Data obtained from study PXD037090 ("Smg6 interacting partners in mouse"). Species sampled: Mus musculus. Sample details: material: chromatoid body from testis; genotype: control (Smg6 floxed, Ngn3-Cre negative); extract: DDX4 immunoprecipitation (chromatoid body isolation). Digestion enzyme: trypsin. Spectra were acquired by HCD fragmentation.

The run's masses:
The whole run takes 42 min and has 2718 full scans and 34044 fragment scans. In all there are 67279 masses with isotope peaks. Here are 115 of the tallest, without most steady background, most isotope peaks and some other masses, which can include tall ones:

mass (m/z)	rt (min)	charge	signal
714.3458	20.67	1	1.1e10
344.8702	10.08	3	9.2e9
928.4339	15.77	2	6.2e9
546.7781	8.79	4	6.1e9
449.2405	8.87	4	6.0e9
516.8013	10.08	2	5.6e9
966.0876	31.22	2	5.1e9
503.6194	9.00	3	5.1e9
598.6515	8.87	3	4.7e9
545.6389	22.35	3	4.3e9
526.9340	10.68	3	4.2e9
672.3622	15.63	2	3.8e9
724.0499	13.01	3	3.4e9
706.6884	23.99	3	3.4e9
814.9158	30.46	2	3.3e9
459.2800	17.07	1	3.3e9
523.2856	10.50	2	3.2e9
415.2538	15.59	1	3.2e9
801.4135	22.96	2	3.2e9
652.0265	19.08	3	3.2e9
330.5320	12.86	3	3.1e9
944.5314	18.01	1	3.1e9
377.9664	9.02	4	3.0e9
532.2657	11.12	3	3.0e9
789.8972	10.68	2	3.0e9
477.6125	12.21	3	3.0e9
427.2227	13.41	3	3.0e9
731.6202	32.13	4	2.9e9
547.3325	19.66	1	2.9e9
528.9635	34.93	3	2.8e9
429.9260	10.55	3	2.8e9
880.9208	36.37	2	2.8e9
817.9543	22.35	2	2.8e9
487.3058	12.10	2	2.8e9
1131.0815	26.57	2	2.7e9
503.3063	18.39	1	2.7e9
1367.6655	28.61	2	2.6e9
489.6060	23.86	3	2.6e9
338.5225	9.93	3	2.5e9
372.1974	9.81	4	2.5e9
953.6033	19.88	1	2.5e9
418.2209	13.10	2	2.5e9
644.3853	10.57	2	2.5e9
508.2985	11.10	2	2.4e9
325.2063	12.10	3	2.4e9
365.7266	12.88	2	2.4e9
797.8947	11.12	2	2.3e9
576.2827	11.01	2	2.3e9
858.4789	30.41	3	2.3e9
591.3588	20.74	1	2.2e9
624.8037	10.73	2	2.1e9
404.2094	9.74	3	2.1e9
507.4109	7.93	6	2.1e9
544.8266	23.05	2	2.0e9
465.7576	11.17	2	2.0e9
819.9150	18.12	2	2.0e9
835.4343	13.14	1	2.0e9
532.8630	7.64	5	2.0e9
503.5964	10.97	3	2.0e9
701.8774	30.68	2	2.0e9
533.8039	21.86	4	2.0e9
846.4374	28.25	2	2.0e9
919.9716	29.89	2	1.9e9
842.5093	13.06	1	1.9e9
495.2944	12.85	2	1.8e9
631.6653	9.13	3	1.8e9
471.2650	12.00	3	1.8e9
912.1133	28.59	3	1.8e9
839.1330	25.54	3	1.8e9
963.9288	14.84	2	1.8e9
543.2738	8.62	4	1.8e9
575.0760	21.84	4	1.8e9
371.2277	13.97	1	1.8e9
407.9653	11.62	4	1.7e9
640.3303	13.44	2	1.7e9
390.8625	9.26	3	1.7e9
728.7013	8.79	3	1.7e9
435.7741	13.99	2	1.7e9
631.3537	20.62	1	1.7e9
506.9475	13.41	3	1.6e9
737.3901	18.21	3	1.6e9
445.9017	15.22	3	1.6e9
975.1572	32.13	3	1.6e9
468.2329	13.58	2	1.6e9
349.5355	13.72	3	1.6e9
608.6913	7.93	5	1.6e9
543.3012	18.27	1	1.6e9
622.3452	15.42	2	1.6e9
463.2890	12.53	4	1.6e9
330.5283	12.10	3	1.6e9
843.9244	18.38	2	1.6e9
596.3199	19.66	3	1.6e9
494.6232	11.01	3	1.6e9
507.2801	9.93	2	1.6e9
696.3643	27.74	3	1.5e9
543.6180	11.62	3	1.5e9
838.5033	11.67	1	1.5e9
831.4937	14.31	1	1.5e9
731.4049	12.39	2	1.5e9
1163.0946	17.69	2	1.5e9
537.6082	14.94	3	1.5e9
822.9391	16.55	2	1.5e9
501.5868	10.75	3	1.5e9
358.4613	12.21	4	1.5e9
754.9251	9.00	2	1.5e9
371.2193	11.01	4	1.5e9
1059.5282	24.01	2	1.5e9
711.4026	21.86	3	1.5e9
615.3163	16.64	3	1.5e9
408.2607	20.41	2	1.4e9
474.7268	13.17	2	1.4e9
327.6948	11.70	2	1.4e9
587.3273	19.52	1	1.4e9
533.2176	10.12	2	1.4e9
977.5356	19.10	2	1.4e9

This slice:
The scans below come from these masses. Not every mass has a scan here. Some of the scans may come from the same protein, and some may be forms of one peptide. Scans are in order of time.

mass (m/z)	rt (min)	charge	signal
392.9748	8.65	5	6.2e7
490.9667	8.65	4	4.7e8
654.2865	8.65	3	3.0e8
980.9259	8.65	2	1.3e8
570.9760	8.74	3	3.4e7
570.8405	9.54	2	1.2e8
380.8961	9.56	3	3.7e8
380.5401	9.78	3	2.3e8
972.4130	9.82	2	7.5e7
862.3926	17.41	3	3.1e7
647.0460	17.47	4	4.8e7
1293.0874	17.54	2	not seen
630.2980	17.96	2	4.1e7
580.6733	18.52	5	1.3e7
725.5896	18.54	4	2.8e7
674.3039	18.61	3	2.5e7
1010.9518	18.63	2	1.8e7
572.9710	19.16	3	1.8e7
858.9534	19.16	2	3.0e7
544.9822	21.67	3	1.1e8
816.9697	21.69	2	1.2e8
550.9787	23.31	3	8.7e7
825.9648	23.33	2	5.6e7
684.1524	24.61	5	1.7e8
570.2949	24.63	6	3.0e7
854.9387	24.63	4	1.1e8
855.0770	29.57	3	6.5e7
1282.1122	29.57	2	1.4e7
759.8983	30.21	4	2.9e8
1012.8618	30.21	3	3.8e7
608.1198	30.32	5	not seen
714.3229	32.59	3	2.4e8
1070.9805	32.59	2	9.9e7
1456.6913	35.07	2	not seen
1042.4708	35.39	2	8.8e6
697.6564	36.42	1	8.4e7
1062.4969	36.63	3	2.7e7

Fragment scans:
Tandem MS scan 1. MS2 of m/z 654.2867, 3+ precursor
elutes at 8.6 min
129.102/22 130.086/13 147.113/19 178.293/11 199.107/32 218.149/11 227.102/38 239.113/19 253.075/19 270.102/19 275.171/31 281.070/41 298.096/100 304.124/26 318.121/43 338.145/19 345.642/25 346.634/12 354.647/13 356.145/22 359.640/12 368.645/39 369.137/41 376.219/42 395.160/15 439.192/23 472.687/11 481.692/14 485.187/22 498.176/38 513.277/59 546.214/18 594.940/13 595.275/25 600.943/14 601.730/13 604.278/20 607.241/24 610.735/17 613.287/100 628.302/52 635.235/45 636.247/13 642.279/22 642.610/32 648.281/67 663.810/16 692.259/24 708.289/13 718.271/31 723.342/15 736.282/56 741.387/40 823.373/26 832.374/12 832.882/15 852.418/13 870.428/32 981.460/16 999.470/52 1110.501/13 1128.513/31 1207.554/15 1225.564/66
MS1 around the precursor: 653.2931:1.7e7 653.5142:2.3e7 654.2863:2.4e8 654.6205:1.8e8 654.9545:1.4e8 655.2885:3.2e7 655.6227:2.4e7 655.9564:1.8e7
Explained peaks:
y1 +K	147.113
y2 +A	218.149
y3 +G	275.171
y4 +T	376.219
y5 +H	513.277
y6 +D	628.302
y7 +I	741.387
y8 +E	870.428
y9 +E	999.470
y10 +E	1128.513
y11 +P	1225.564
y11++	613.287
y12++ +T	663.810
y15++ +AEH	832.374
y16+++ +H	600.943
b2 +C(+57.02)H	298.096
b3 +A	369.137
b4 +E	498.176
b5 +H	635.235
b5++	318.121
b6 +T	736.282
b6++	368.645
b8++ +PE	481.692
b9++ +E	546.214
b10++ +E	610.735
y1-H2O	129.102
y1-NH3	130.086
y8-H2O	852.418
y9-H2O	981.460
y10-H2O	1110.501
y11-H2O	1207.554
y11-H2O++	604.278
y13-H2O++	723.342
y15-H2O++	823.373
b6-H2O	718.271
b6-H2O++	359.640
b8-H2O++	472.687
b10-H2O++	601.730
a2	270.102
a5	607.241
a6	708.289
parent-H2O+++	648.281
internal TP	199.107
internal PE	227.102
internal HT	239.113
internal HAE	338.145
internal PEE	356.145
internal AEHT	439.192
internal PEEE	485.187
y15++ M+1	832.882
Match: C(+57.02)HAEHTPEEEIDHTGAK 99%

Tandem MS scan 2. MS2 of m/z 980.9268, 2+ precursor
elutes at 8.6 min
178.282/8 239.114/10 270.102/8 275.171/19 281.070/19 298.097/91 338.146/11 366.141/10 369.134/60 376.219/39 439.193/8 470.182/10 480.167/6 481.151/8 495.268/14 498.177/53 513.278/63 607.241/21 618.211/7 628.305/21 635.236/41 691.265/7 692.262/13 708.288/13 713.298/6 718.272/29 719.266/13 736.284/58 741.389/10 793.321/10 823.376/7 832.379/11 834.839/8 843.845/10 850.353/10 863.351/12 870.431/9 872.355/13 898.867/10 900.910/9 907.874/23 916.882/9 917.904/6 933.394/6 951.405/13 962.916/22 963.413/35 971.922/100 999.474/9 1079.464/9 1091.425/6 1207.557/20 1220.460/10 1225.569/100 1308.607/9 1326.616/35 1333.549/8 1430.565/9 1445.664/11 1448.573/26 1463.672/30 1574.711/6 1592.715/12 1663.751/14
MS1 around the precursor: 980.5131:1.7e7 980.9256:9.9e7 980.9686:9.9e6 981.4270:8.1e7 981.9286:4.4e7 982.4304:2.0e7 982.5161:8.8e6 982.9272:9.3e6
The same neutral mass as scan 1, in a different charge state and at about the same time. Recurring here: that scan's y4, y5, y6, y7, y8, y9, y11 and y15++.
Explained peaks:
y3 +GAK	275.171
y4 +T	376.219
y5 +H	513.278
y6 +D	628.305
y7 +I	741.389
y8 +E	870.431
y9 +E	999.474
y11 +PE	1225.569
y12 +T	1326.616
y13 +H	1463.672
y14 +E	1592.715
y15 +A	1663.751
y15++	832.379
y16++ +H	900.910
b2 +C(+57.02)H	298.097
b3 +A	369.134
b4 +E	498.177
b5 +H	635.236
b6 +T	736.284
b9 +PEE	1091.425
b10 +E	1220.460
b11 +I	1333.549
b12 +D	1448.573
b13++ +H	793.321
b14++ +T	843.845
b15++ +G	872.355
b16++ +A	907.874
y5-H2O	495.268
y11-H2O	1207.557
y12-H2O	1308.607
y13-H2O	1445.664
y14-H2O	1574.711
y15-H2O++	823.376
b4-H2O	480.167
b6-H2O	718.272
b12-H2O	1430.565
b14-H2O++	834.839
b15-H2O++	863.351
b16-H2O++	898.867
a2	270.102
a4	470.182
a5	607.241
a6	708.288
parent-H2O++	971.922
internal HT	239.114
internal HAE	338.146
internal AEHT	439.193
internal PEEEID	713.298
Match: C(+57.02)HAEHTPEEEIDHTGAK 99%

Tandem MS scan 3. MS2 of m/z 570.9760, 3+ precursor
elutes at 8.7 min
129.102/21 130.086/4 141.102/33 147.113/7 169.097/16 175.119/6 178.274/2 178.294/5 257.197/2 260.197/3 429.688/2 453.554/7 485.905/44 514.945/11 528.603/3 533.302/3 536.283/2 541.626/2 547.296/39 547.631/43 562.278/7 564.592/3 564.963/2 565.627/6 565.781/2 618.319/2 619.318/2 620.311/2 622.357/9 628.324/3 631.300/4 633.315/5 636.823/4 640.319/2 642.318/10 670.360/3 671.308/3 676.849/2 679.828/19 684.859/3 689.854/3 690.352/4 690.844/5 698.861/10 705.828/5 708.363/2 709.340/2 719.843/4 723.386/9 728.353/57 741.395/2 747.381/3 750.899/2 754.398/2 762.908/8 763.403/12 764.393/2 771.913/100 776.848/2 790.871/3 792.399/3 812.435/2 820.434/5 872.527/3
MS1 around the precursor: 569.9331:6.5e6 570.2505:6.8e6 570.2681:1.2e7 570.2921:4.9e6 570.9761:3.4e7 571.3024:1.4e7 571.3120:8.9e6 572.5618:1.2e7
Explained peaks:
y1 +K	147.113
y2 +I	260.197
y7	872.527
y10++ +KQD	622.357
y12++ +SD	723.386
y13++ +P	771.913
y13+++	514.945
y14++ +P	820.434
y14+++	547.296
b2 +AP	169.097
y1-H2O	129.102
y1-NH3	130.086
y13-H2O++	762.908
y13-NH3++	763.403
a2	141.102
parent-H2O+++	564.963
y14+++ M+1	547.631
Match: APPSDKQDRINQTIK 99%

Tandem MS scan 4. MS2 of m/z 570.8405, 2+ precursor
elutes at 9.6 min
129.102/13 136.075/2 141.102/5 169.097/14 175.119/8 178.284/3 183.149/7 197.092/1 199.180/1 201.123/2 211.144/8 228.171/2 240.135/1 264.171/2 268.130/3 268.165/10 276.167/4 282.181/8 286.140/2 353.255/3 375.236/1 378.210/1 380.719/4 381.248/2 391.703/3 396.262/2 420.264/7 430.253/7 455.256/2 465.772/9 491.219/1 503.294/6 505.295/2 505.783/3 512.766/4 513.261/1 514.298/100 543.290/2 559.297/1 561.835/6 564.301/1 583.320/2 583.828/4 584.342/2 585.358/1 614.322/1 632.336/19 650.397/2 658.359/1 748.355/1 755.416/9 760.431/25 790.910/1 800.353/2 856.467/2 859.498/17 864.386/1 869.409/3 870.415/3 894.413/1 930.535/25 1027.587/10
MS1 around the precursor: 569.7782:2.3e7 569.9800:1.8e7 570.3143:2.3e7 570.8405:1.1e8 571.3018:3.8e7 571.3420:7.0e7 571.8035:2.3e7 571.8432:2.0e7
Explained peaks:
y1 +R	175.119
y2 +T	276.167
y3 +V	375.236
y4 +Q	503.294
y5 +E	632.336
y6 +K	760.431
y6++	380.719
y7 +V	859.498
y7++	430.253
y8 +A	930.535
y8++	465.772
y9 +P	1027.587
y9++	514.298
b2 +IP	211.144
b3 +A	282.181
b4 +V	381.248
y5-H2O	614.322
y9-H2O++	505.295
y9-NH3++	505.783
b3-H2O	264.171
a2	183.149
a4	353.255
parent-H2O++	561.835
internal PA-CO	141.102
internal PA	169.097
internal VT	201.123
internal VK	228.171
internal PAV	268.165
internal PAVK	396.262
Match: IPAVKEQVTR 99%

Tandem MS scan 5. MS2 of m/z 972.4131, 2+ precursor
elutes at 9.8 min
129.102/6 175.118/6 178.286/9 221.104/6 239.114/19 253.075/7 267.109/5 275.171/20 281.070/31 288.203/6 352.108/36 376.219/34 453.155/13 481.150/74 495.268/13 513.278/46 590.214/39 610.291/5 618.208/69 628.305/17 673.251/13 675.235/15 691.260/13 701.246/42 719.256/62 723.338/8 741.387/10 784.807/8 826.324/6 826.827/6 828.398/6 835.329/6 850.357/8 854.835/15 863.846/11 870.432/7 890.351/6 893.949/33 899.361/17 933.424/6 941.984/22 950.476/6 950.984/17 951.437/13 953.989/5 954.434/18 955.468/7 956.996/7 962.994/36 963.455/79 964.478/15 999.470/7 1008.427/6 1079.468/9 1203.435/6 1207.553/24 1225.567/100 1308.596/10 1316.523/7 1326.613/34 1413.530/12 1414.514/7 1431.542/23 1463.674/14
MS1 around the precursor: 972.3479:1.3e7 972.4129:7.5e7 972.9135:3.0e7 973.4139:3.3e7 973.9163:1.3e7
Compared with scan 1, the neutral mass is about 17.03 Da lighter. The peaks in common include that scan's y3, y4, y5, y6, y7, y8, y9 and y11. Shifted by that mass: that scan's b2 to 281.070, b3 to 352.108, b4 to 481.150, b5 to 618.208, b6 to 719.256.
Explained peaks:
y3 +GAK	275.171
y4 +T	376.219
y5 +H	513.278
y6 +D	628.305
y7 +I	741.387
y8 +E	870.432
y9 +E	999.470
y11 +PE	1225.567
y12 +T	1326.613
y13 +H	1463.674
b2 +C(+39.99)H	281.070
b3 +A	352.108
b4 +E	481.150
b5 +H	618.208
b6 +T	719.256
b10	1203.435
b11 +I	1316.523
b12 +D	1431.542
b13++ +H	784.807
b14++ +T	835.329
b15++ +G	863.846
b16++ +A	899.361
y1-H2O	129.102
y5-H2O	495.268
y6-H2O	610.291
y11-H2O	1207.553
y12-H2O	1308.596
y13-H2O++	723.338
b6-H2O	701.246
b12-H2O	1413.530
b14-H2O++	826.324
b15-H2O++	854.835
b16-H2O++	890.351
a2	253.075
a4	453.155
a5	590.214
a6	691.260
internal HT-H2O	221.104
internal HT	239.114
internal EH	267.109
b14-H2O++ M+1	826.827
Match: C(+39.99)HAEHTPEEEIDHTGAK 75%

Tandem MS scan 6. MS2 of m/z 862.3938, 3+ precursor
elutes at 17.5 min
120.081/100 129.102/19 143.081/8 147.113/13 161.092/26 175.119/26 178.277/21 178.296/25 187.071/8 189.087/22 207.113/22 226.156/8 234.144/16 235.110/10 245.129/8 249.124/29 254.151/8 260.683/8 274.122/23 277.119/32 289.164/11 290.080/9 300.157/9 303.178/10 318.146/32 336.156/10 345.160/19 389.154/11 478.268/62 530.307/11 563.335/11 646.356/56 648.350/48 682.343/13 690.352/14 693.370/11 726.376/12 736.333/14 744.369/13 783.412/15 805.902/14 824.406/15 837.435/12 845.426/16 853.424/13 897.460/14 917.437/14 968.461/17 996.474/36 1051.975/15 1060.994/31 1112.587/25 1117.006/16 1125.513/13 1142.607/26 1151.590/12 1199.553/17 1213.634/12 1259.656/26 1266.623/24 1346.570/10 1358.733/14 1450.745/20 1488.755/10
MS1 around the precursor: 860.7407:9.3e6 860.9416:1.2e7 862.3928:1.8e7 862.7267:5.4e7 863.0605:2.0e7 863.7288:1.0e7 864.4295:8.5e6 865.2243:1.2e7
Explained peaks:
y1 +K	147.113
y2 +S	234.144
y4 +PF	478.268
y6 +PA	646.356
y7 +H	783.412
y8 +N	897.460
y10 +SK	1112.587
y11 +F	1259.656
y12 +V	1358.733
y14++ +C(+57.02)E	824.406
y16++ +GE	917.437
y18++ +GT	996.474
y19++ +E	1060.994
y20++ +E	1125.513
b2 +TS	189.087
b3 +F	336.156
y1-H2O	129.102
y19-H2O++	1051.975
y20-NH3++	1117.006
b3-H2O	318.146
a2	161.092
internal EG	187.071
internal SF-CO	207.113
internal SF	235.110
internal PF	245.129
internal FE-CO	249.124
internal FE	277.119
internal EC(+57.02)	290.080
immonium F	120.081
Match: TSFEEGTGEC(+57.02)EVFSKNHPAPFSK 99%

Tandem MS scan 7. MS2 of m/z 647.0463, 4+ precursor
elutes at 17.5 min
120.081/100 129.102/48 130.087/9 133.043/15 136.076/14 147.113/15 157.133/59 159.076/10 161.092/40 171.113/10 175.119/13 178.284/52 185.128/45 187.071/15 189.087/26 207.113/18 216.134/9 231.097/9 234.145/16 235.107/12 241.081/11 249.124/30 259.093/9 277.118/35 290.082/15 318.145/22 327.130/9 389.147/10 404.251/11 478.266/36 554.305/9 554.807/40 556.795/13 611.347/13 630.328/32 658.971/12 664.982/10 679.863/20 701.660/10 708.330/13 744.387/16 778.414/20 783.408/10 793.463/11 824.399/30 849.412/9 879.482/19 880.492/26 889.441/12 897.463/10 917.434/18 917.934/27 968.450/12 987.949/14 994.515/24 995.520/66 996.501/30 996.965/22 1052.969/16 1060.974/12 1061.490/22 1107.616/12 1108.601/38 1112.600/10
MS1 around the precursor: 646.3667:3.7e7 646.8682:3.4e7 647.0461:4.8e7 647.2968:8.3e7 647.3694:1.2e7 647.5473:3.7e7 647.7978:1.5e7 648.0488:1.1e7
Same neutral mass as scan 6, in a different charge state and at about the same time. Recurring here: that scan's b2, y1, y2, y4, y7, y8, y14++ and y16++.
Explained peaks:
y1 +K	147.113
y2 +S	234.145
y4 +PF	478.266
y7 +HPA	783.408
y8 +N	897.463
y10++ +SK	556.795
y11++ +F	630.328
y12++ +V	679.863
y13++ +E	744.387
y14++ +C(+57.02)	824.399
y16++ +GE	917.434
b2 +TS	189.087
y1-H2O	129.102
y1-NH3	130.087
y2-H2O	216.134
y18-NH3++	987.949
b3-H2O	318.145
a2	161.092
internal C(+57.02)EV	389.147
immonium F	120.081
immonium C(cam)	133.043
y16++ M+1	917.934
Match: TSFEEGTGEC(+57.02)EVFSKNHPAPFSK 99%

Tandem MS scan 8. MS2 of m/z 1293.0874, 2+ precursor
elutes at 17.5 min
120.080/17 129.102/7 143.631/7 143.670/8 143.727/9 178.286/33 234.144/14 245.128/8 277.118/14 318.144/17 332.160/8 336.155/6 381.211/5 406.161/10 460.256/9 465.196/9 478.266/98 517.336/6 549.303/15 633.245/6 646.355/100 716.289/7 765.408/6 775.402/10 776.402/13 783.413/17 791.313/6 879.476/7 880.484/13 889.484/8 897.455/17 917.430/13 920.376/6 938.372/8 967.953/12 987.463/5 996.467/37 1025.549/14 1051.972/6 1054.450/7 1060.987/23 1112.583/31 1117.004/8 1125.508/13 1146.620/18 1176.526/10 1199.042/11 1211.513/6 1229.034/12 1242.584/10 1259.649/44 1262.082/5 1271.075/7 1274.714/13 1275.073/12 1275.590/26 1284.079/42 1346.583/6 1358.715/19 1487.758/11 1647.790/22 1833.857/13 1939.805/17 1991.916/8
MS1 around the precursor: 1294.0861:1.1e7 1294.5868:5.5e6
Same neutral mass as scan 6, at another charge and at about the same time. The peaks in common include that scan's y8, y10, y11, y12, y16++, y18++, y19++ and y20++.
Explained peaks:
y2 +SK	234.144
y3 +F	381.211
y4 +P	478.266
y5 +A	549.303
y6 +P	646.355
y7 +H	783.413
y8 +N	897.455
y9 +K	1025.549
y10 +S	1112.583
y11 +F	1259.649
y12 +V	1358.715
y13 +E	1487.758
y14 +C(+57.02)	1647.790
y16 +GE	1833.857
y16++	917.430
y17++ +T	967.953
y18 +G	1991.916
y18++	996.467
y19++ +E	1060.987
y20++ +E	1125.508
y21++ +F	1199.042
b3 +TSF	336.155
b4 +E	465.196
b9	938.372
b17	1939.805
b19++ +PA	1054.450
y1-H2O	129.102
y4-H2O	460.256
y7-H2O	765.408
y18-H2O++	987.463
y19-H2O++	1051.972
y20-NH3++	1117.004
b3-H2O	318.144
b6-H2O	633.245
b8-H2O	791.313
b22-NH3++	1211.513
parent-H2O++	1284.079
internal PF	245.128
internal FE	277.118
internal PFS	332.160
internal FEE	406.161
immonium F	120.080
Match: TSFEEGTGEC(+57.02)EVFSKNHPAPFSK 99%

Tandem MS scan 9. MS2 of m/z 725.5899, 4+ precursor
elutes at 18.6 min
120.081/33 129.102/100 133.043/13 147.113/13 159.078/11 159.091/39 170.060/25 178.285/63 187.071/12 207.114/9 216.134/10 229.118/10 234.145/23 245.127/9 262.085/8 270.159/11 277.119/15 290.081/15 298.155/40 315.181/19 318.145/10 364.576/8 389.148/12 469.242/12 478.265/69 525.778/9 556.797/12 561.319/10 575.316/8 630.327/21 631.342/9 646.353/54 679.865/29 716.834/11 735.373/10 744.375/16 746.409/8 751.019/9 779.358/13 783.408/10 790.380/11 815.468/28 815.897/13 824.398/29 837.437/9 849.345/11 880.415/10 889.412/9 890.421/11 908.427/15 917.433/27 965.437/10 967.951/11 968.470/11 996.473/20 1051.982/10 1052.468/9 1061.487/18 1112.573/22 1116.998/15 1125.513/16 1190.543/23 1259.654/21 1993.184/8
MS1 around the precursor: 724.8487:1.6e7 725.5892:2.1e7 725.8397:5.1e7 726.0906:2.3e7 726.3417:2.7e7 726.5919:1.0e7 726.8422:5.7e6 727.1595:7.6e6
Against scan 8, this peptide measures about 314.17 Da heavier. Recurring here: that scan's y6, y7, y10, y11, y16++, y17++, y18++ and y20++. Shifted by that mass: that scan's b4 to 779.358 (b6 here).
Explained peaks:
y1 +K	147.113
y2 +S	234.145
y4 +PF	478.265
y6 +PA	646.353
y7 +H	783.408
y10 +SKN	1112.573
y10++	556.797
y11 +F	1259.654
y11++	630.327
y12++ +V	679.865
y13++ +E	744.375
y14++ +C(+57.02)	824.398
y16++ +GE	917.433
y17++ +T	967.951
y18++ +G	996.473
y20++ +EE	1125.513
b2 +WK	315.181
b6	779.358
b7 +E	908.427
b8 +G	965.437
b23+++	889.412
y1-H2O	129.102
y2-H2O	216.134
y8-NH3	880.415
y13-H2O++	735.373
y14-NH3++	815.897
y19-H2O++	1051.982
y19-NH3++	1052.468
y20-NH3++	1116.998
y21-NH3++	1190.543
b2-NH3	298.155
b7-H2O	890.421
internal GT	159.078
internal EG	187.071
internal EV	229.118
internal PF	245.127
internal EC(+57.02)-CO	262.085
internal FE	277.119
internal EC(+57.02)	290.081
internal C(+57.02)EV	389.148
immonium F	120.081
immonium C(cam)	133.043
immonium W	159.091
Match: WKTSFEEGTGEC(+57.02)EVFSKNHPAPFSK 99%

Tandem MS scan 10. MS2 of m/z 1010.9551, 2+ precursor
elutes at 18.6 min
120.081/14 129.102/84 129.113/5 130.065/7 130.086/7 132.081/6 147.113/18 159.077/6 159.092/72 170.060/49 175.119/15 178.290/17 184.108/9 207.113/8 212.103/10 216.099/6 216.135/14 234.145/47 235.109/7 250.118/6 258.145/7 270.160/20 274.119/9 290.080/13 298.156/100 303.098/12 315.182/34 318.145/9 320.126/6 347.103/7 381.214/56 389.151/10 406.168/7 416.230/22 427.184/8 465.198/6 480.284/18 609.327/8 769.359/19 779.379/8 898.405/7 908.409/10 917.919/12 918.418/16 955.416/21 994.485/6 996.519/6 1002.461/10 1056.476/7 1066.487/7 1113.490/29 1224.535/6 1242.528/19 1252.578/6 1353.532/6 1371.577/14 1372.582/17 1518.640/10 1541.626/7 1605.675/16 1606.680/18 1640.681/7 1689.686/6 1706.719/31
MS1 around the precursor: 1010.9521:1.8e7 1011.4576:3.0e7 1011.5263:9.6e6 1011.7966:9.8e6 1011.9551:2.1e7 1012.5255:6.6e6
Relative to scan 9, the neutral mass is about 878.43 Da lighter. Shared peaks include that scan's b2, b7, y1 and y2. Shifted by that mass: scan 9's y11 to 381.214 (y3 here).
Explained peaks:
y1 +K	147.113
y2 +S	234.145
y3 +F	381.214
y4 +V	480.284
y5 +E	609.327
y6 +C(+57.02)	769.359
y7 +E	898.405
y8 +G	955.416
y9 +T	1056.476
y10 +G	1113.490
y11 +E	1242.528
y12 +E	1371.577
y13 +F	1518.640
y14 +S	1605.675
y15 +T	1706.719
y16++ +K	917.919
b2 +WK	315.182
b3 +T	416.230
b6 +SFE	779.379
b7 +E	908.409
b9 +GT	1066.487
b13	1541.626
b14 +V	1640.681
y1-H2O	129.102
y1-NH3	130.086
y2-H2O	216.135
y11-H2O	1224.535
y15-NH3	1689.686
b2-NH3	298.156
internal GT	159.077
internal SF-CO	207.113
internal GTG	216.099
internal SF	235.109
internal EC(+57.02)	290.080
internal GEC(+57.02)	347.103
internal C(+57.02)EV	389.151
internal TSFE	465.198
immonium F	120.081
immonium W	159.092
y16++ M+1	918.418
y12 M+1	1372.582
y14 M+1	1606.680
Match: WKTSFEEGTGEC(+57.02)EVFSK 99%

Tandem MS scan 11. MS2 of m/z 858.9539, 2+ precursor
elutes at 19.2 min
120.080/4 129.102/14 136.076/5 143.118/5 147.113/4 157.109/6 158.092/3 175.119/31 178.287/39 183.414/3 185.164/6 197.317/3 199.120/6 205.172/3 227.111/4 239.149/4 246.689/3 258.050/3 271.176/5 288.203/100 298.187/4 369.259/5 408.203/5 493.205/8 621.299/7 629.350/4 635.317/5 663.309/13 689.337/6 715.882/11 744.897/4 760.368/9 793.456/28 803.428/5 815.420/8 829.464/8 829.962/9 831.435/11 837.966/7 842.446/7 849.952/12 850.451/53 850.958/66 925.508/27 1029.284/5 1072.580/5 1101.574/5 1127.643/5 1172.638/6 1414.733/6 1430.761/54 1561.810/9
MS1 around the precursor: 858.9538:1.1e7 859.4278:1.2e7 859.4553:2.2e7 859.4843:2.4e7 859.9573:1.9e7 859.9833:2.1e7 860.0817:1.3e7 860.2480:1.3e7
Explained peaks:
y1 +R	175.119
y2 +L	288.203
y7	803.428
y10 +AQV	1101.574
y11 +A	1172.638
b8	815.420
y1-H2O	157.109
y1-NH3	158.092
y2-NH3	271.176
b2-NH3	227.111
parent-H2O++	849.952
parent-NH3++	850.451
parent-NH3++ M+1	850.958
Match: RSVMAAAQVAGLNC(+57.02)LR 90%

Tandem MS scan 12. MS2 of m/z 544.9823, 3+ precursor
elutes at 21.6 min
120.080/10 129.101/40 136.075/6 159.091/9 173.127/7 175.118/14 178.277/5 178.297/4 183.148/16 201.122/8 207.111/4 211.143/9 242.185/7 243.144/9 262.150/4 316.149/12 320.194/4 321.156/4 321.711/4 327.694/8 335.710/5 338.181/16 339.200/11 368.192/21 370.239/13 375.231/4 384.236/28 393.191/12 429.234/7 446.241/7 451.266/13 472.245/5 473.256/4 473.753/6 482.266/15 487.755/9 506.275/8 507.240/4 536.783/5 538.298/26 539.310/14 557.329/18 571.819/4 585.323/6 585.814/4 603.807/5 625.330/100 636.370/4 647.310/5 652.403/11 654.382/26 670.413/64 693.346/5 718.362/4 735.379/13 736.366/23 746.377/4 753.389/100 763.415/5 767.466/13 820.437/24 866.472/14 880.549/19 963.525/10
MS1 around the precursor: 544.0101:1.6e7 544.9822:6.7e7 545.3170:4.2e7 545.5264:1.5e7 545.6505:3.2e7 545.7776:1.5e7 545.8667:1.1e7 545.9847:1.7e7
Explained peaks:
y1 +R	175.118
y2 +Y	338.181
y3 +L	451.266
y4 +S	538.298
y5 +S	625.330
y6 +Q	753.389
y7 +I	866.472
y8 +P	963.525
y8++	482.266
b2 +IK	242.185
b5 +SID	557.329
b6 +L	670.413
b6++	335.710
b7 +P	767.466
b7++	384.236
b8 +I	880.549
y2-NH3	321.156
y6-H2O	735.379
y6-NH3	736.366
y6-H2O++	368.192
y8-H2O++	473.256
y8-NH3++	473.753
b6-H2O	652.403
b7-H2O++	375.231
parent-NH3+++	539.310
internal SI-CO	173.127
internal LP-CO	183.148
internal SI	201.122
internal LP	211.143
internal SID	316.149
internal PIQ	339.200
internal SIDL	429.234
immonium Y	136.075
Match: IKSIDLPIQSSLYR 98%

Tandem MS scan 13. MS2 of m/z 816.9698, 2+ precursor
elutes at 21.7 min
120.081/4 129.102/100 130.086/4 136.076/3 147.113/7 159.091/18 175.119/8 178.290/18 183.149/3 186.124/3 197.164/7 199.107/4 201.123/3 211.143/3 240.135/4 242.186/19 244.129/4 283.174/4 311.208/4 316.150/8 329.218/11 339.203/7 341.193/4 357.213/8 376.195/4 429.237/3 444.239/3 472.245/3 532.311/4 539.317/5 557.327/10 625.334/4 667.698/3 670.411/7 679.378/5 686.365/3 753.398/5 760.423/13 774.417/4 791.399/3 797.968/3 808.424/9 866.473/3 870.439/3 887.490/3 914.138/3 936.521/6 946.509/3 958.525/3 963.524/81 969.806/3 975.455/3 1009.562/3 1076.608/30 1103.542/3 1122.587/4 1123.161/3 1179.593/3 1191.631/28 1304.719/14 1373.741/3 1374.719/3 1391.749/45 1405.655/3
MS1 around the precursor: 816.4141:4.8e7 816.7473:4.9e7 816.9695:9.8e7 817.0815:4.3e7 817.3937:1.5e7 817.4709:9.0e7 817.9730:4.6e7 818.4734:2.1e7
Same neutral mass as scan 12, at another charge and at about the same time. The peaks in common include that scan's b2, b5, b6, y1, y5, y7 and y8.
Explained peaks:
y1 +R	175.119
y5	625.334
y7 +IQ	866.473
y8 +P	963.524
y9 +L	1076.608
y10 +D	1191.631
y11 +I	1304.719
y12 +S	1391.749
y13++ +K	760.423
b2 +IK	242.186
b3 +S	329.218
b5 +ID	557.327
b6 +L	670.411
y12-H2O	1373.741
y12-NH3	1374.719
b3-H2O	311.208
b5-H2O	539.317
internal LP-CO	183.149
internal SI	201.123
internal LP	211.143
internal SID	316.150
internal PIQ	339.203
internal SIDL	429.237
immonium Y	136.076
Match: IKSIDLPIQSSLYR 99%

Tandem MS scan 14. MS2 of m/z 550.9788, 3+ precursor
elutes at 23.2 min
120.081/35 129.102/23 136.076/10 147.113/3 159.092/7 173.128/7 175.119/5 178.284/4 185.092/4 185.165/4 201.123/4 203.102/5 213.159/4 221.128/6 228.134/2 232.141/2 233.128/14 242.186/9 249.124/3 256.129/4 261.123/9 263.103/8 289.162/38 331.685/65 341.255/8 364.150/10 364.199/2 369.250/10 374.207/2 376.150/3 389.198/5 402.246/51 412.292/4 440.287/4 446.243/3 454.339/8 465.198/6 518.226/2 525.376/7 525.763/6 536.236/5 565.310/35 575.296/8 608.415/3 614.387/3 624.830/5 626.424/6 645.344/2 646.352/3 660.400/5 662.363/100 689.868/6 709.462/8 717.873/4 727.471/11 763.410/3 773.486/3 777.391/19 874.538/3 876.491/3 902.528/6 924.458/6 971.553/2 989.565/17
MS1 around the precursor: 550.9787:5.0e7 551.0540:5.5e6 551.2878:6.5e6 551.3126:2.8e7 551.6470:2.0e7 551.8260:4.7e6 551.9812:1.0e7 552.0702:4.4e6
Explained peaks:
y1 +R	175.119
y2 +G	232.141
y3 +G	289.162
y4 +L	402.246
y5 +Y	565.310
y6 +P	662.363
y6++	331.685
y7 +D	777.391
y7++	389.198
y8 +F	924.458
b2 +LK	242.186
b3 +V	341.255
b4 +L	454.339
b5 +A	525.376
b6 +T	626.424
b7 +T	727.471
b8 +F	874.538
b9 +D	989.565
b6-H2O	608.415
b7-H2O	709.462
b9-H2O	971.553
internal TT-H2O	185.092
internal VL-CO	185.165
internal TT	203.102
internal VL	213.159
internal TF-CO	221.128
internal LGG	228.134
internal PY-CO	233.128
internal TF	249.124
internal PY	261.123
internal FD	263.103
internal TFD	364.150
internal PYL	374.207
internal DPY	376.150
internal KVLA	412.292
internal TTFD	465.198
immonium F	120.081
immonium Y	136.076
Match: LKVLATTFDPYLGGR 99%

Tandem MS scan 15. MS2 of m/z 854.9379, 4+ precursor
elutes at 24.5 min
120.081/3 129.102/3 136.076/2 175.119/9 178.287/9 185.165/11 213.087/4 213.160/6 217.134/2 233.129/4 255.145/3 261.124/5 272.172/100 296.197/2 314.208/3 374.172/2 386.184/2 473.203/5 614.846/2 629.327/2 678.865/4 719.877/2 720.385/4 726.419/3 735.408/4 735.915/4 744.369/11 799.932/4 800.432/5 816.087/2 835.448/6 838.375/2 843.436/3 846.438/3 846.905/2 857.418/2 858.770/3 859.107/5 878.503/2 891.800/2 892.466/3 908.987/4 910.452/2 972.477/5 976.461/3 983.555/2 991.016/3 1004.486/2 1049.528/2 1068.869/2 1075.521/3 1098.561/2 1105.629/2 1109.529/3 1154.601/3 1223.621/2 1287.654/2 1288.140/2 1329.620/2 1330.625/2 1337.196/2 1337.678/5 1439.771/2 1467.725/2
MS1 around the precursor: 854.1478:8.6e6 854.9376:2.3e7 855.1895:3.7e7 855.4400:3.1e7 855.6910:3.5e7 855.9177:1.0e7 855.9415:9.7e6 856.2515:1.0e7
Explained peaks:
y1 +R	175.119
y2 +P	272.172
y6	744.369
y7 +V	843.436
y8 +E	972.477
y9 +H	1109.529
y26+++	1068.869
b2 +VI	213.160
b3 +T	314.208
b6 +FHK	726.419
b8 +KE	983.555
b11++ +PFE	678.865
b12++ +L	735.408
b13++ +E	799.932
b14++ +A	835.448
b15++ +F	908.987
b19++	1154.601
b21++ +HE	1287.654
b21+++	858.770
b22++ +V	1337.196
b22+++	891.800
y2-NH3	255.145
b3-H2O	296.197
a2	185.165
internal PD	213.087
internal PY-CO	233.129
internal PY	261.124
internal EPF	374.172
internal TFH	386.184
internal PYPD	473.203
immonium F	120.081
immonium Y	136.076
b12++ M+1	735.915
b13++ M+1	800.432
b21+++ M+1	859.107
Match: VITFHKKEPFELEAFYTNLHEVPYPDPR 99%

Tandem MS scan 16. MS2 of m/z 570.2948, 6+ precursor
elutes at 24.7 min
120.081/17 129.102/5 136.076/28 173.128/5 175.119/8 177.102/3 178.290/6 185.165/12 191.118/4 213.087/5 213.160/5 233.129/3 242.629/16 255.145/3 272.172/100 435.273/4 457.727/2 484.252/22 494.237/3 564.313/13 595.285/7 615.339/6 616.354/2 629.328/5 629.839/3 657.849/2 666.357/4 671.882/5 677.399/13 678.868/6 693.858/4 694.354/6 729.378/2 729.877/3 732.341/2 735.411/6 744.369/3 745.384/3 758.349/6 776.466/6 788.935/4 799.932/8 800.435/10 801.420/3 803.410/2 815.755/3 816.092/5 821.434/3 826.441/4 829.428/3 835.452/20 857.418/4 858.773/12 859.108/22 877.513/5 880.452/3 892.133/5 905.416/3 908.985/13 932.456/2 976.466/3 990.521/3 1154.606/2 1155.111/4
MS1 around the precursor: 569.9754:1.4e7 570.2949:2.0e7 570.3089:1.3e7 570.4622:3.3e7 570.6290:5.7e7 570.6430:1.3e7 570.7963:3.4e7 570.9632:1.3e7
The same neutral mass as scan 15, at another charge and at about the same time. Recurring here: scan 15's b13++, b14++, b15++, b19++, b21+++, y1, y2 and y6.
Explained peaks:
y1 +R	175.119
y2 +P	272.172
y4 +PD	484.252
y4++	242.629
y6 +PY	744.369
b2 +VI	213.160
b11++	678.868
b12++ +L	735.411
b13++ +E	799.932
b14++ +A	835.452
b15++ +F	908.985
b16++ +Y	990.521
b19++ +TNL	1154.606
b20+++ +H	815.755
b21+++ +E	858.773
y2-NH3	255.145
b14-H2O++	826.441
a2	185.165
internal PD	213.087
internal NLHE	494.237
immonium F	120.081
immonium Y	136.076
b13++ M+1	800.435
b20+++ M+1	816.092
b21+++ M+1	859.108
b19++ M+1	1155.111
Match: VITFHKKEPFELEAFYTNLHEVPYPDPR 99%

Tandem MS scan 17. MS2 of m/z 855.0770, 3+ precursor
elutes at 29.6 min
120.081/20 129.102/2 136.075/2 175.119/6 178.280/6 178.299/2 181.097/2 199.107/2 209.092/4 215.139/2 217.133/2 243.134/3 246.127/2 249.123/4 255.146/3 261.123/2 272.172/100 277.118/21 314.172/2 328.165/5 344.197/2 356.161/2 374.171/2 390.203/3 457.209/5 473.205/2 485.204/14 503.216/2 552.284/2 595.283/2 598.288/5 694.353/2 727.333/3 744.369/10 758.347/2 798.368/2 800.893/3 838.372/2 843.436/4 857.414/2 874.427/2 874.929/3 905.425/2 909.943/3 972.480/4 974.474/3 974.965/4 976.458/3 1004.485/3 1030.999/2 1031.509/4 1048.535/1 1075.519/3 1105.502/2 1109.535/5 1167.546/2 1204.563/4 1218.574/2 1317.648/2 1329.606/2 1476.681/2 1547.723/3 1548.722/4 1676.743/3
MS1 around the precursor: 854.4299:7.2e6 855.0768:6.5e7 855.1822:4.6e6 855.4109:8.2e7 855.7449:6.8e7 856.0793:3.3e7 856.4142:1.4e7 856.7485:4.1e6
Against scan 15, the neutral mass is about 853.51 Da lighter. Recurring here: that scan's y1, y2, y6, y7, y8 and y9.
Explained peaks:
y1 +R	175.119
y2 +P	272.172
y6	744.369
y7 +V	843.436
y8 +E	972.480
y9 +H	1109.535
y13++	800.893
y14++ +F	874.427
y15++ +A	909.943
y16++ +E	974.474
y17++ +L	1030.999
b3 +EPF	374.171
b4 +E	503.216
y2-NH3	255.146
b2-H2O	209.092
b3-H2O	356.161
b4-H2O	485.204
b5-H2O	598.288
b6-H2O	727.333
b7-H2O	798.368
a2	199.107
internal EL-CO	215.139
internal EL	243.134
internal FE-CO	249.123
internal PY	261.123
internal FE	277.118
internal LEA	314.172
internal FEL	390.203
internal PYPD	473.205
immonium F	120.081
immonium Y	136.075
y14++ M+1	874.929
y17++ M+1	1031.509
Match: EPFELEAFYTNLHEVPYPDPR 99%

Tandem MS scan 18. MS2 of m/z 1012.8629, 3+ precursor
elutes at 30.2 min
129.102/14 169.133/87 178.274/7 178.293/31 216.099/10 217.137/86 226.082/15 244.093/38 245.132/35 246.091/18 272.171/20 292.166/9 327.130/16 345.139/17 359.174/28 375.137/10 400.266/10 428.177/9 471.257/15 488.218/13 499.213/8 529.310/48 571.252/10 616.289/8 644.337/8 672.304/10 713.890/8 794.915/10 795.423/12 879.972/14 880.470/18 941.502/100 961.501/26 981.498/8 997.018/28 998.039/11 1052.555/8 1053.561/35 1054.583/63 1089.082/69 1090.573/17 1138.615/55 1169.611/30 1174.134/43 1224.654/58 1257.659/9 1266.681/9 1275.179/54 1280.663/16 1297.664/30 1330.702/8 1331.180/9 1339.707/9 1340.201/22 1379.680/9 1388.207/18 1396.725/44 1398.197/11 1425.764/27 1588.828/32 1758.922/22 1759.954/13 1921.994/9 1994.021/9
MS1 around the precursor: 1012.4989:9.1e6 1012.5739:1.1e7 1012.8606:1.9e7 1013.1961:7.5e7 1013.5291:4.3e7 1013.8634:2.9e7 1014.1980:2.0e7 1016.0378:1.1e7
Explained peaks:
y2 +PR	272.171
y3 +K	400.266
y4 +E	529.310
y5 +D	644.337
y8 +PSL	941.502
y8++	471.257
y9 +L	1054.583
y10 +D	1169.611
y11 +Q	1297.664
y12 +K	1425.764
y13 +Y	1588.828
y13++	794.915
y15 +GI	1758.922
y15++	879.972
y16 +Y	1921.994
y16++	961.501
y17++ +A	997.018
y18++ +L	1053.561
y19++ +A	1089.082
y20++ +V	1138.615
y21++ +A	1174.134
y22++ +T	1224.654
y23++ +T	1275.179
y24++ +E	1339.707
y25++ +N	1396.725
b2 +LM	245.132
b3 +N	359.174
b4 +E	488.218
y23-NH3++	1266.681
y24-H2O++	1330.702
y24-NH3++	1331.180
y25-NH3++	1388.207
b5-H2O	571.252
b6-H2O	672.304
a2	217.137
internal NE-CO	216.099
internal NE-H2O	226.082
internal NE	244.093
internal MN	246.091
internal YK	292.166
internal NET-H2O	327.130
internal NET	345.139
y13++ M+1	795.423
y15++ M+1	880.470
y24++ M+1	1340.201
Match: LMNETTAVALAYGIYKQDLPSLDEKPR 99%

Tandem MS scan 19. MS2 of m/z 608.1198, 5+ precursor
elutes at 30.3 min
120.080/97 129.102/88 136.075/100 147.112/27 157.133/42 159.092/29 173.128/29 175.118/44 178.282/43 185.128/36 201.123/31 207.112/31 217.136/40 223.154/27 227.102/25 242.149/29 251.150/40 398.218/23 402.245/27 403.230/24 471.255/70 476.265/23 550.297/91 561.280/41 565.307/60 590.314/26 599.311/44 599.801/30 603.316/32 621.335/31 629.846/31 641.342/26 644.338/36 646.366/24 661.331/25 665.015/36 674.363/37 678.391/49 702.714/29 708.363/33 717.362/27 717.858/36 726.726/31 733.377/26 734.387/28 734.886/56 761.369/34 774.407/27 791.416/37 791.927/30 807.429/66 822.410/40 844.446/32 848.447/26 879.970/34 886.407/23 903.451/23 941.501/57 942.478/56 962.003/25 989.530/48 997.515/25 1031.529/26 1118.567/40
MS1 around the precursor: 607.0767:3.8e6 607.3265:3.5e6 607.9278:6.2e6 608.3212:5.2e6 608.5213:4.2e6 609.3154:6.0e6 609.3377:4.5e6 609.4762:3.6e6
The same neutral mass as scan 18, at another charge and at about the same time. The peaks in common include scan 18's y5, y8, y8++ and y15++.
Explained peaks:
y1 +R	175.118
y5	644.338
y7 +SL	844.446
y8 +P	941.501
y8++	471.255
y15++	879.970
y16+++ +Y	641.342
y17+++ +A	665.015
y18+++ +L	702.714
a2	217.136
internal AVA	242.149
immonium Y	136.075
Match: LMNETTAVALAYGIYKQDLPSLDEKPR 90%

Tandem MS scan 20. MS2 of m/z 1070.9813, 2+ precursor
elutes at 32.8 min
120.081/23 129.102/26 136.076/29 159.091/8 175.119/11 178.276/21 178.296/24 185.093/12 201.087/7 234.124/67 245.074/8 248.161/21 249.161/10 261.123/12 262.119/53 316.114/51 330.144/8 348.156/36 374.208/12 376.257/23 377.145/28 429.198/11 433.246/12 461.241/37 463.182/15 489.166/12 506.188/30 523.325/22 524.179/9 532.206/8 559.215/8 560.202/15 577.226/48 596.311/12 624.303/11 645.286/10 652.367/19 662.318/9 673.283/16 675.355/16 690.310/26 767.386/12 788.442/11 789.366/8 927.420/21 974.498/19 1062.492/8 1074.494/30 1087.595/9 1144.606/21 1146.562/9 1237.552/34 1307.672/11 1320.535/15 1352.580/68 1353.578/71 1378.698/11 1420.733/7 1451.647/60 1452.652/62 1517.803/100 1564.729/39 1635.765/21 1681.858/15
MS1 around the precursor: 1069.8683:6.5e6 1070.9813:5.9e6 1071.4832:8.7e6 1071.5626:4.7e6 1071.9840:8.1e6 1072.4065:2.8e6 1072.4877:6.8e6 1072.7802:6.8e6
Explained peaks:
y2 +TK	248.161
y3 +K	376.257
y4 +F	523.325
y5 +E	652.367
y6 +D	767.386
y7 +C(+57.02)	927.420
y8 +F	1074.494
y9 +Y	1237.552
y10 +D	1352.580
y11 +V	1451.647
y12 +L	1564.729
y13 +A	1635.765
b2 +NF	262.119
b3 +D	377.145
b4 +E	506.188
b5 +A	577.226
b6 +L	690.310
y1-H2O	129.102
b4-NH3	489.166
b5-H2O	559.215
b5-NH3	560.202
b6-NH3	673.283
a2	234.124
a6	662.318
internal EA	201.087
internal DE	245.074
internal DEA	316.114
internal DEAL	429.198
internal FDEA	463.182
immonium F	120.081
immonium Y	136.076
y10 M+1	1353.578
y11 M+1	1452.652
Match: NFDEALVDYFC(+57.02)DEFKTK 99%

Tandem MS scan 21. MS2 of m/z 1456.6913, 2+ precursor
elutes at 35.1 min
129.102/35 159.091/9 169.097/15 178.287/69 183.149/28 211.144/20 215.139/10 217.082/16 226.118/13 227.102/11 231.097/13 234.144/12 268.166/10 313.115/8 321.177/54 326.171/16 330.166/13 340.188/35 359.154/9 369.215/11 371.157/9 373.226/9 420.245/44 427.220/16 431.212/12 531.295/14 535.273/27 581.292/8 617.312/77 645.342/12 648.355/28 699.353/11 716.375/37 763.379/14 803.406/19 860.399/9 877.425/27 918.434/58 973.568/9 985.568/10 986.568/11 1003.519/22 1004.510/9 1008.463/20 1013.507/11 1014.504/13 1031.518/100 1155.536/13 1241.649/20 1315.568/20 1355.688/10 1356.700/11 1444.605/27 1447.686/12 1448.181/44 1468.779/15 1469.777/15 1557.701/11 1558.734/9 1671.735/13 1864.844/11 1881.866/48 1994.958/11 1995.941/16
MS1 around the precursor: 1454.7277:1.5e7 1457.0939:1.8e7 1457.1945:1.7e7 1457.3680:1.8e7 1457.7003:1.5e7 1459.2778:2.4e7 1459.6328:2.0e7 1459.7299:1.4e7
Explained peaks:
y2 +SK	234.144
y3 +S	321.177
y4 +V	420.245
y5 +D	535.273
y6 +L	648.355
y7 +D	763.379
y8 +N	877.425
y9 +M	1008.463
y10 +F	1155.536
y11 +C(+57.02)	1315.568
y12 +E	1444.605
y13 +I	1557.701
y14 +N	1671.735
y16 +PL	1881.866
y17 +L	1994.958
b3 +KLM	373.226
b5 +SA	531.295
b6 +N	645.342
b7 +A	716.375
b8 +S	803.406
b9 +D	918.434
b10 +L	1031.518
b12 +PL	1241.649
b13 +N	1355.688
b14 +I	1468.779
y1-H2O	129.102
y8-NH3	860.399
y16-NH3	1864.844
b7-NH3	699.353
b10-H2O	1013.507
b10-NH3	1014.504
a10	1003.519
parent-H2O++	1447.686
parent-NH3++	1448.181
internal LP-CO	183.149
internal LP	211.144
internal DLP	326.171
b13 M+1	1356.700
b14 M+1	1469.777
Match: KLMSANASDLPLNIEC(+57.02)FMNDLDVSSK 99%

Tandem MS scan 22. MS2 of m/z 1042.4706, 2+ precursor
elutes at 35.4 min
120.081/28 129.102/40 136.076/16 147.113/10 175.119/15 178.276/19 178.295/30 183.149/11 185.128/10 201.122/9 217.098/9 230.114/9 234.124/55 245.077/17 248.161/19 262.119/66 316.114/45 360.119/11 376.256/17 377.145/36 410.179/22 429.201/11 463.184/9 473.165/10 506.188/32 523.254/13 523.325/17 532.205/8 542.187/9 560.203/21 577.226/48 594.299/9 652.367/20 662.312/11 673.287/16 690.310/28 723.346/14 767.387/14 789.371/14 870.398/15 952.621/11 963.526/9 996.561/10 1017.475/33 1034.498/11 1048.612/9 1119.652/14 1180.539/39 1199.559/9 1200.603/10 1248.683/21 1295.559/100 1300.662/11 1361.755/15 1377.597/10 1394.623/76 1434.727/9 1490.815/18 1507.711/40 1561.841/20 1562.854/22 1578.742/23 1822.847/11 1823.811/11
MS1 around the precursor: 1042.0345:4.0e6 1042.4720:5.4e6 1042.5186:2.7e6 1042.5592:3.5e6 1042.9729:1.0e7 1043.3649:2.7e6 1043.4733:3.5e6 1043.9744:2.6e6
Compared with scan 20, this peptide measures about 57.02 Da lighter. Shared peaks include scan 20's b4, b5, b6, y2, y3, y4, y5 and y6. Shifted by that mass: that scan's y7 to 870.398, y8 to 1017.475, y9 to 1180.539, y10 to 1295.559, y11 to 1394.623.
Explained peaks:
y1 +K	147.113
y2 +T	248.161
y3 +K	376.256
y4 +F	523.325
y5 +E	652.367
y6 +D	767.387
y7 +C	870.398
y8 +F	1017.475
y9 +Y	1180.539
y10 +D	1295.559
y11 +V	1394.623
y12 +L	1507.711
y13 +A	1578.742
b2 +NF	262.119
b3 +D	377.145
b4 +E	506.188
b5 +A	577.226
b6 +L	690.310
b7 +V	789.371
y1-H2O	129.102
y11-NH3	1377.597
b3-NH3	360.119
b5-NH3	560.203
b6-NH3	673.287
a2	234.124
a6	662.312
internal AL	185.128
internal DE	245.077
internal DEA	316.114
internal DEAL	429.201
internal FDEA	463.184
immonium F	120.081
immonium Y	136.076
Match: NFDEALVDYFCDEFKTK 99%

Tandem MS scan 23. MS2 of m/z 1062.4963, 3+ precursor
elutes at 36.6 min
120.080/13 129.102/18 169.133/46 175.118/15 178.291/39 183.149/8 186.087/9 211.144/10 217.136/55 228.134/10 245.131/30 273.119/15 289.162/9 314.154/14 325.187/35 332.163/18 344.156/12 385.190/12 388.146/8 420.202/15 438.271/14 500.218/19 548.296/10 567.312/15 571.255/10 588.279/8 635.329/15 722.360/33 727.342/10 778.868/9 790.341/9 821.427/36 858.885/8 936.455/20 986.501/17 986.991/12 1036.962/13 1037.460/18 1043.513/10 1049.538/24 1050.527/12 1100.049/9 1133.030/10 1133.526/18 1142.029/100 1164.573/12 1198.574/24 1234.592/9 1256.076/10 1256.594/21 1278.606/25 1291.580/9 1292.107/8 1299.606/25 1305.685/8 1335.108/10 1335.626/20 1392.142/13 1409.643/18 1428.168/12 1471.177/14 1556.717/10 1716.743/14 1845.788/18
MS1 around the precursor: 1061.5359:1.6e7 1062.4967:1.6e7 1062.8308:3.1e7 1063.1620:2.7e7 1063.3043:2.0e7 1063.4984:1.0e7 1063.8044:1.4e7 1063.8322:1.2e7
Explained peaks:
y1 +R	175.118
y2 +N	289.162
y3 +M	420.202
y4 +K	548.296
y5 +S	635.329
y6 +S	722.360
y7 +V	821.427
y8 +D	936.455
y9 +L	1049.538
y10 +D	1164.573
y11 +N	1278.606
y12 +M	1409.643
y13 +F	1556.717
y13++	778.868
y14 +C(+57.02)	1716.743
y14++	858.885
y15 +E	1845.788
y17++ +NI	1036.962
y19++ +PL	1142.029
y20++ +L	1198.574
y21++ +D	1256.076
y22++ +S	1299.606
y23++ +A	1335.108
y24++ +N	1392.142
y26++ +SA	1471.177
b2 +LM	245.131
b3 +S	332.163
b6 +ANA	588.279
b8 +SD	790.341
y19-H2O++	1133.030
y19-NH3++	1133.526
b3-H2O	314.154
b4-H2O	385.190
b5-NH3	500.218
b6-NH3	571.255
a2	217.136
internal LP-CO	183.149
internal AN	186.087
internal LP	211.144
internal LN	228.134
internal SAN	273.119
internal PLN	325.187
internal SANA	344.156
internal NASD	388.146
internal LPLN	438.271
internal PLNIE	567.312
internal PLNIEC(+57.02)	727.342
immonium F	120.080
y17++ M+1	1037.460
Match: LMSANASDLPLNIEC(+57.02)FMNDLDVSSKMNR 99%

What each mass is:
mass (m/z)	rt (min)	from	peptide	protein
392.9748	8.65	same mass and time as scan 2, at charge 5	C(+57.02)HAEHTPEEEIDHTGAK	Hspa4l
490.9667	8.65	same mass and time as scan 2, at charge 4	C(+57.02)HAEHTPEEEIDHTGAK	Hspa4l
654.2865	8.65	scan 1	C(+57.02)HAEHTPEEEIDHTGAK	Hspa4l
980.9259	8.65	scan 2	C(+57.02)HAEHTPEEEIDHTGAK	Hspa4l
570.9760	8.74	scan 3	APPSDKQDRINQTIK	Hspa4l
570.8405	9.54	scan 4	IPAVKEQVTR	Hspa4l
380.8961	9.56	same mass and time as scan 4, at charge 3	IPAVKEQVTR	Hspa4l
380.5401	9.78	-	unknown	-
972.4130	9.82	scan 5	C(+39.99)HAEHTPEEEIDHTGAK (uncertain)	Hspa4l, if the peptide is right
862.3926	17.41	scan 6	TSFEEGTGEC(+57.02)EVFSKNHPAPFSK	Hspa4l
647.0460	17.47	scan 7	TSFEEGTGEC(+57.02)EVFSKNHPAPFSK	Hspa4l
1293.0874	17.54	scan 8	TSFEEGTGEC(+57.02)EVFSKNHPAPFSK	Hspa4l
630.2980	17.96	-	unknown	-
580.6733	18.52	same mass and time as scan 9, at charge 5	WKTSFEEGTGEC(+57.02)EVFSKNHPAPFSK	Hspa4l
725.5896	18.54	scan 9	WKTSFEEGTGEC(+57.02)EVFSKNHPAPFSK	Hspa4l
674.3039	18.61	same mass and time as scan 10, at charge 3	WKTSFEEGTGEC(+57.02)EVFSK	Hspa4l
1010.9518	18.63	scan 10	WKTSFEEGTGEC(+57.02)EVFSK	Hspa4l
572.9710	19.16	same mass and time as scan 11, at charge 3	RSVMAAAQVAGLNC(+57.02)LR	Hspa4l
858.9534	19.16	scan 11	RSVMAAAQVAGLNC(+57.02)LR	Hspa4l
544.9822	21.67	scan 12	IKSIDLPIQSSLYR	Hspa4l
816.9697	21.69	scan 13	IKSIDLPIQSSLYR	Hspa4l
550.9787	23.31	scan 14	LKVLATTFDPYLGGR	Hspa4l
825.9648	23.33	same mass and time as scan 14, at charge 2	LKVLATTFDPYLGGR	Hspa4l
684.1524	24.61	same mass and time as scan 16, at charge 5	VITFHKKEPFELEAFYTNLHEVPYPDPR	Hspa4l
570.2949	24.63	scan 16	VITFHKKEPFELEAFYTNLHEVPYPDPR	Hspa4l
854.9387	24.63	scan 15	VITFHKKEPFELEAFYTNLHEVPYPDPR	Hspa4l
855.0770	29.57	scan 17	EPFELEAFYTNLHEVPYPDPR	Hspa4l
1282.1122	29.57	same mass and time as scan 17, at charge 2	EPFELEAFYTNLHEVPYPDPR	Hspa4l
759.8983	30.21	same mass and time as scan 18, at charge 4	LMNETTAVALAYGIYKQDLPSLDEKPR	Hspa4l
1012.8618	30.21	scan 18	LMNETTAVALAYGIYKQDLPSLDEKPR	Hspa4l
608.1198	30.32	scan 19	LMNETTAVALAYGIYKQDLPSLDEKPR	Hspa4l
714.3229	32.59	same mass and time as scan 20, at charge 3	NFDEALVDYFC(+57.02)DEFKTK	Hspa4l
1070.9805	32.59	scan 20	NFDEALVDYFC(+57.02)DEFKTK	Hspa4l
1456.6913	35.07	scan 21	KLMSANASDLPLNIEC(+57.02)FMNDLDVSSK	Hspa4l
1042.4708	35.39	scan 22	NFDEALVDYFCDEFKTK	Hspa4l
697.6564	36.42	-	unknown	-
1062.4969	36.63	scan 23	LMSANASDLPLNIEC(+57.02)FMNDLDVSSKMNR	Hspa4l

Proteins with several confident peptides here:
- Scans 1, 2, 3, 4, 6, 7, 8, 9, 10, 11, 12, 13, 14, 15, 16, 17, 18, 19, 20, 21, 22 and 23: 15 peptides of Heat shock 70 kDa protein 4L (Hspa4l, P48722). These scans cover residues 154-196, 220-251, 275-303, 347-356, 406-458, 540-556, 559-573 and 577-590 of its 838 residues. Scan 5 may belong here too.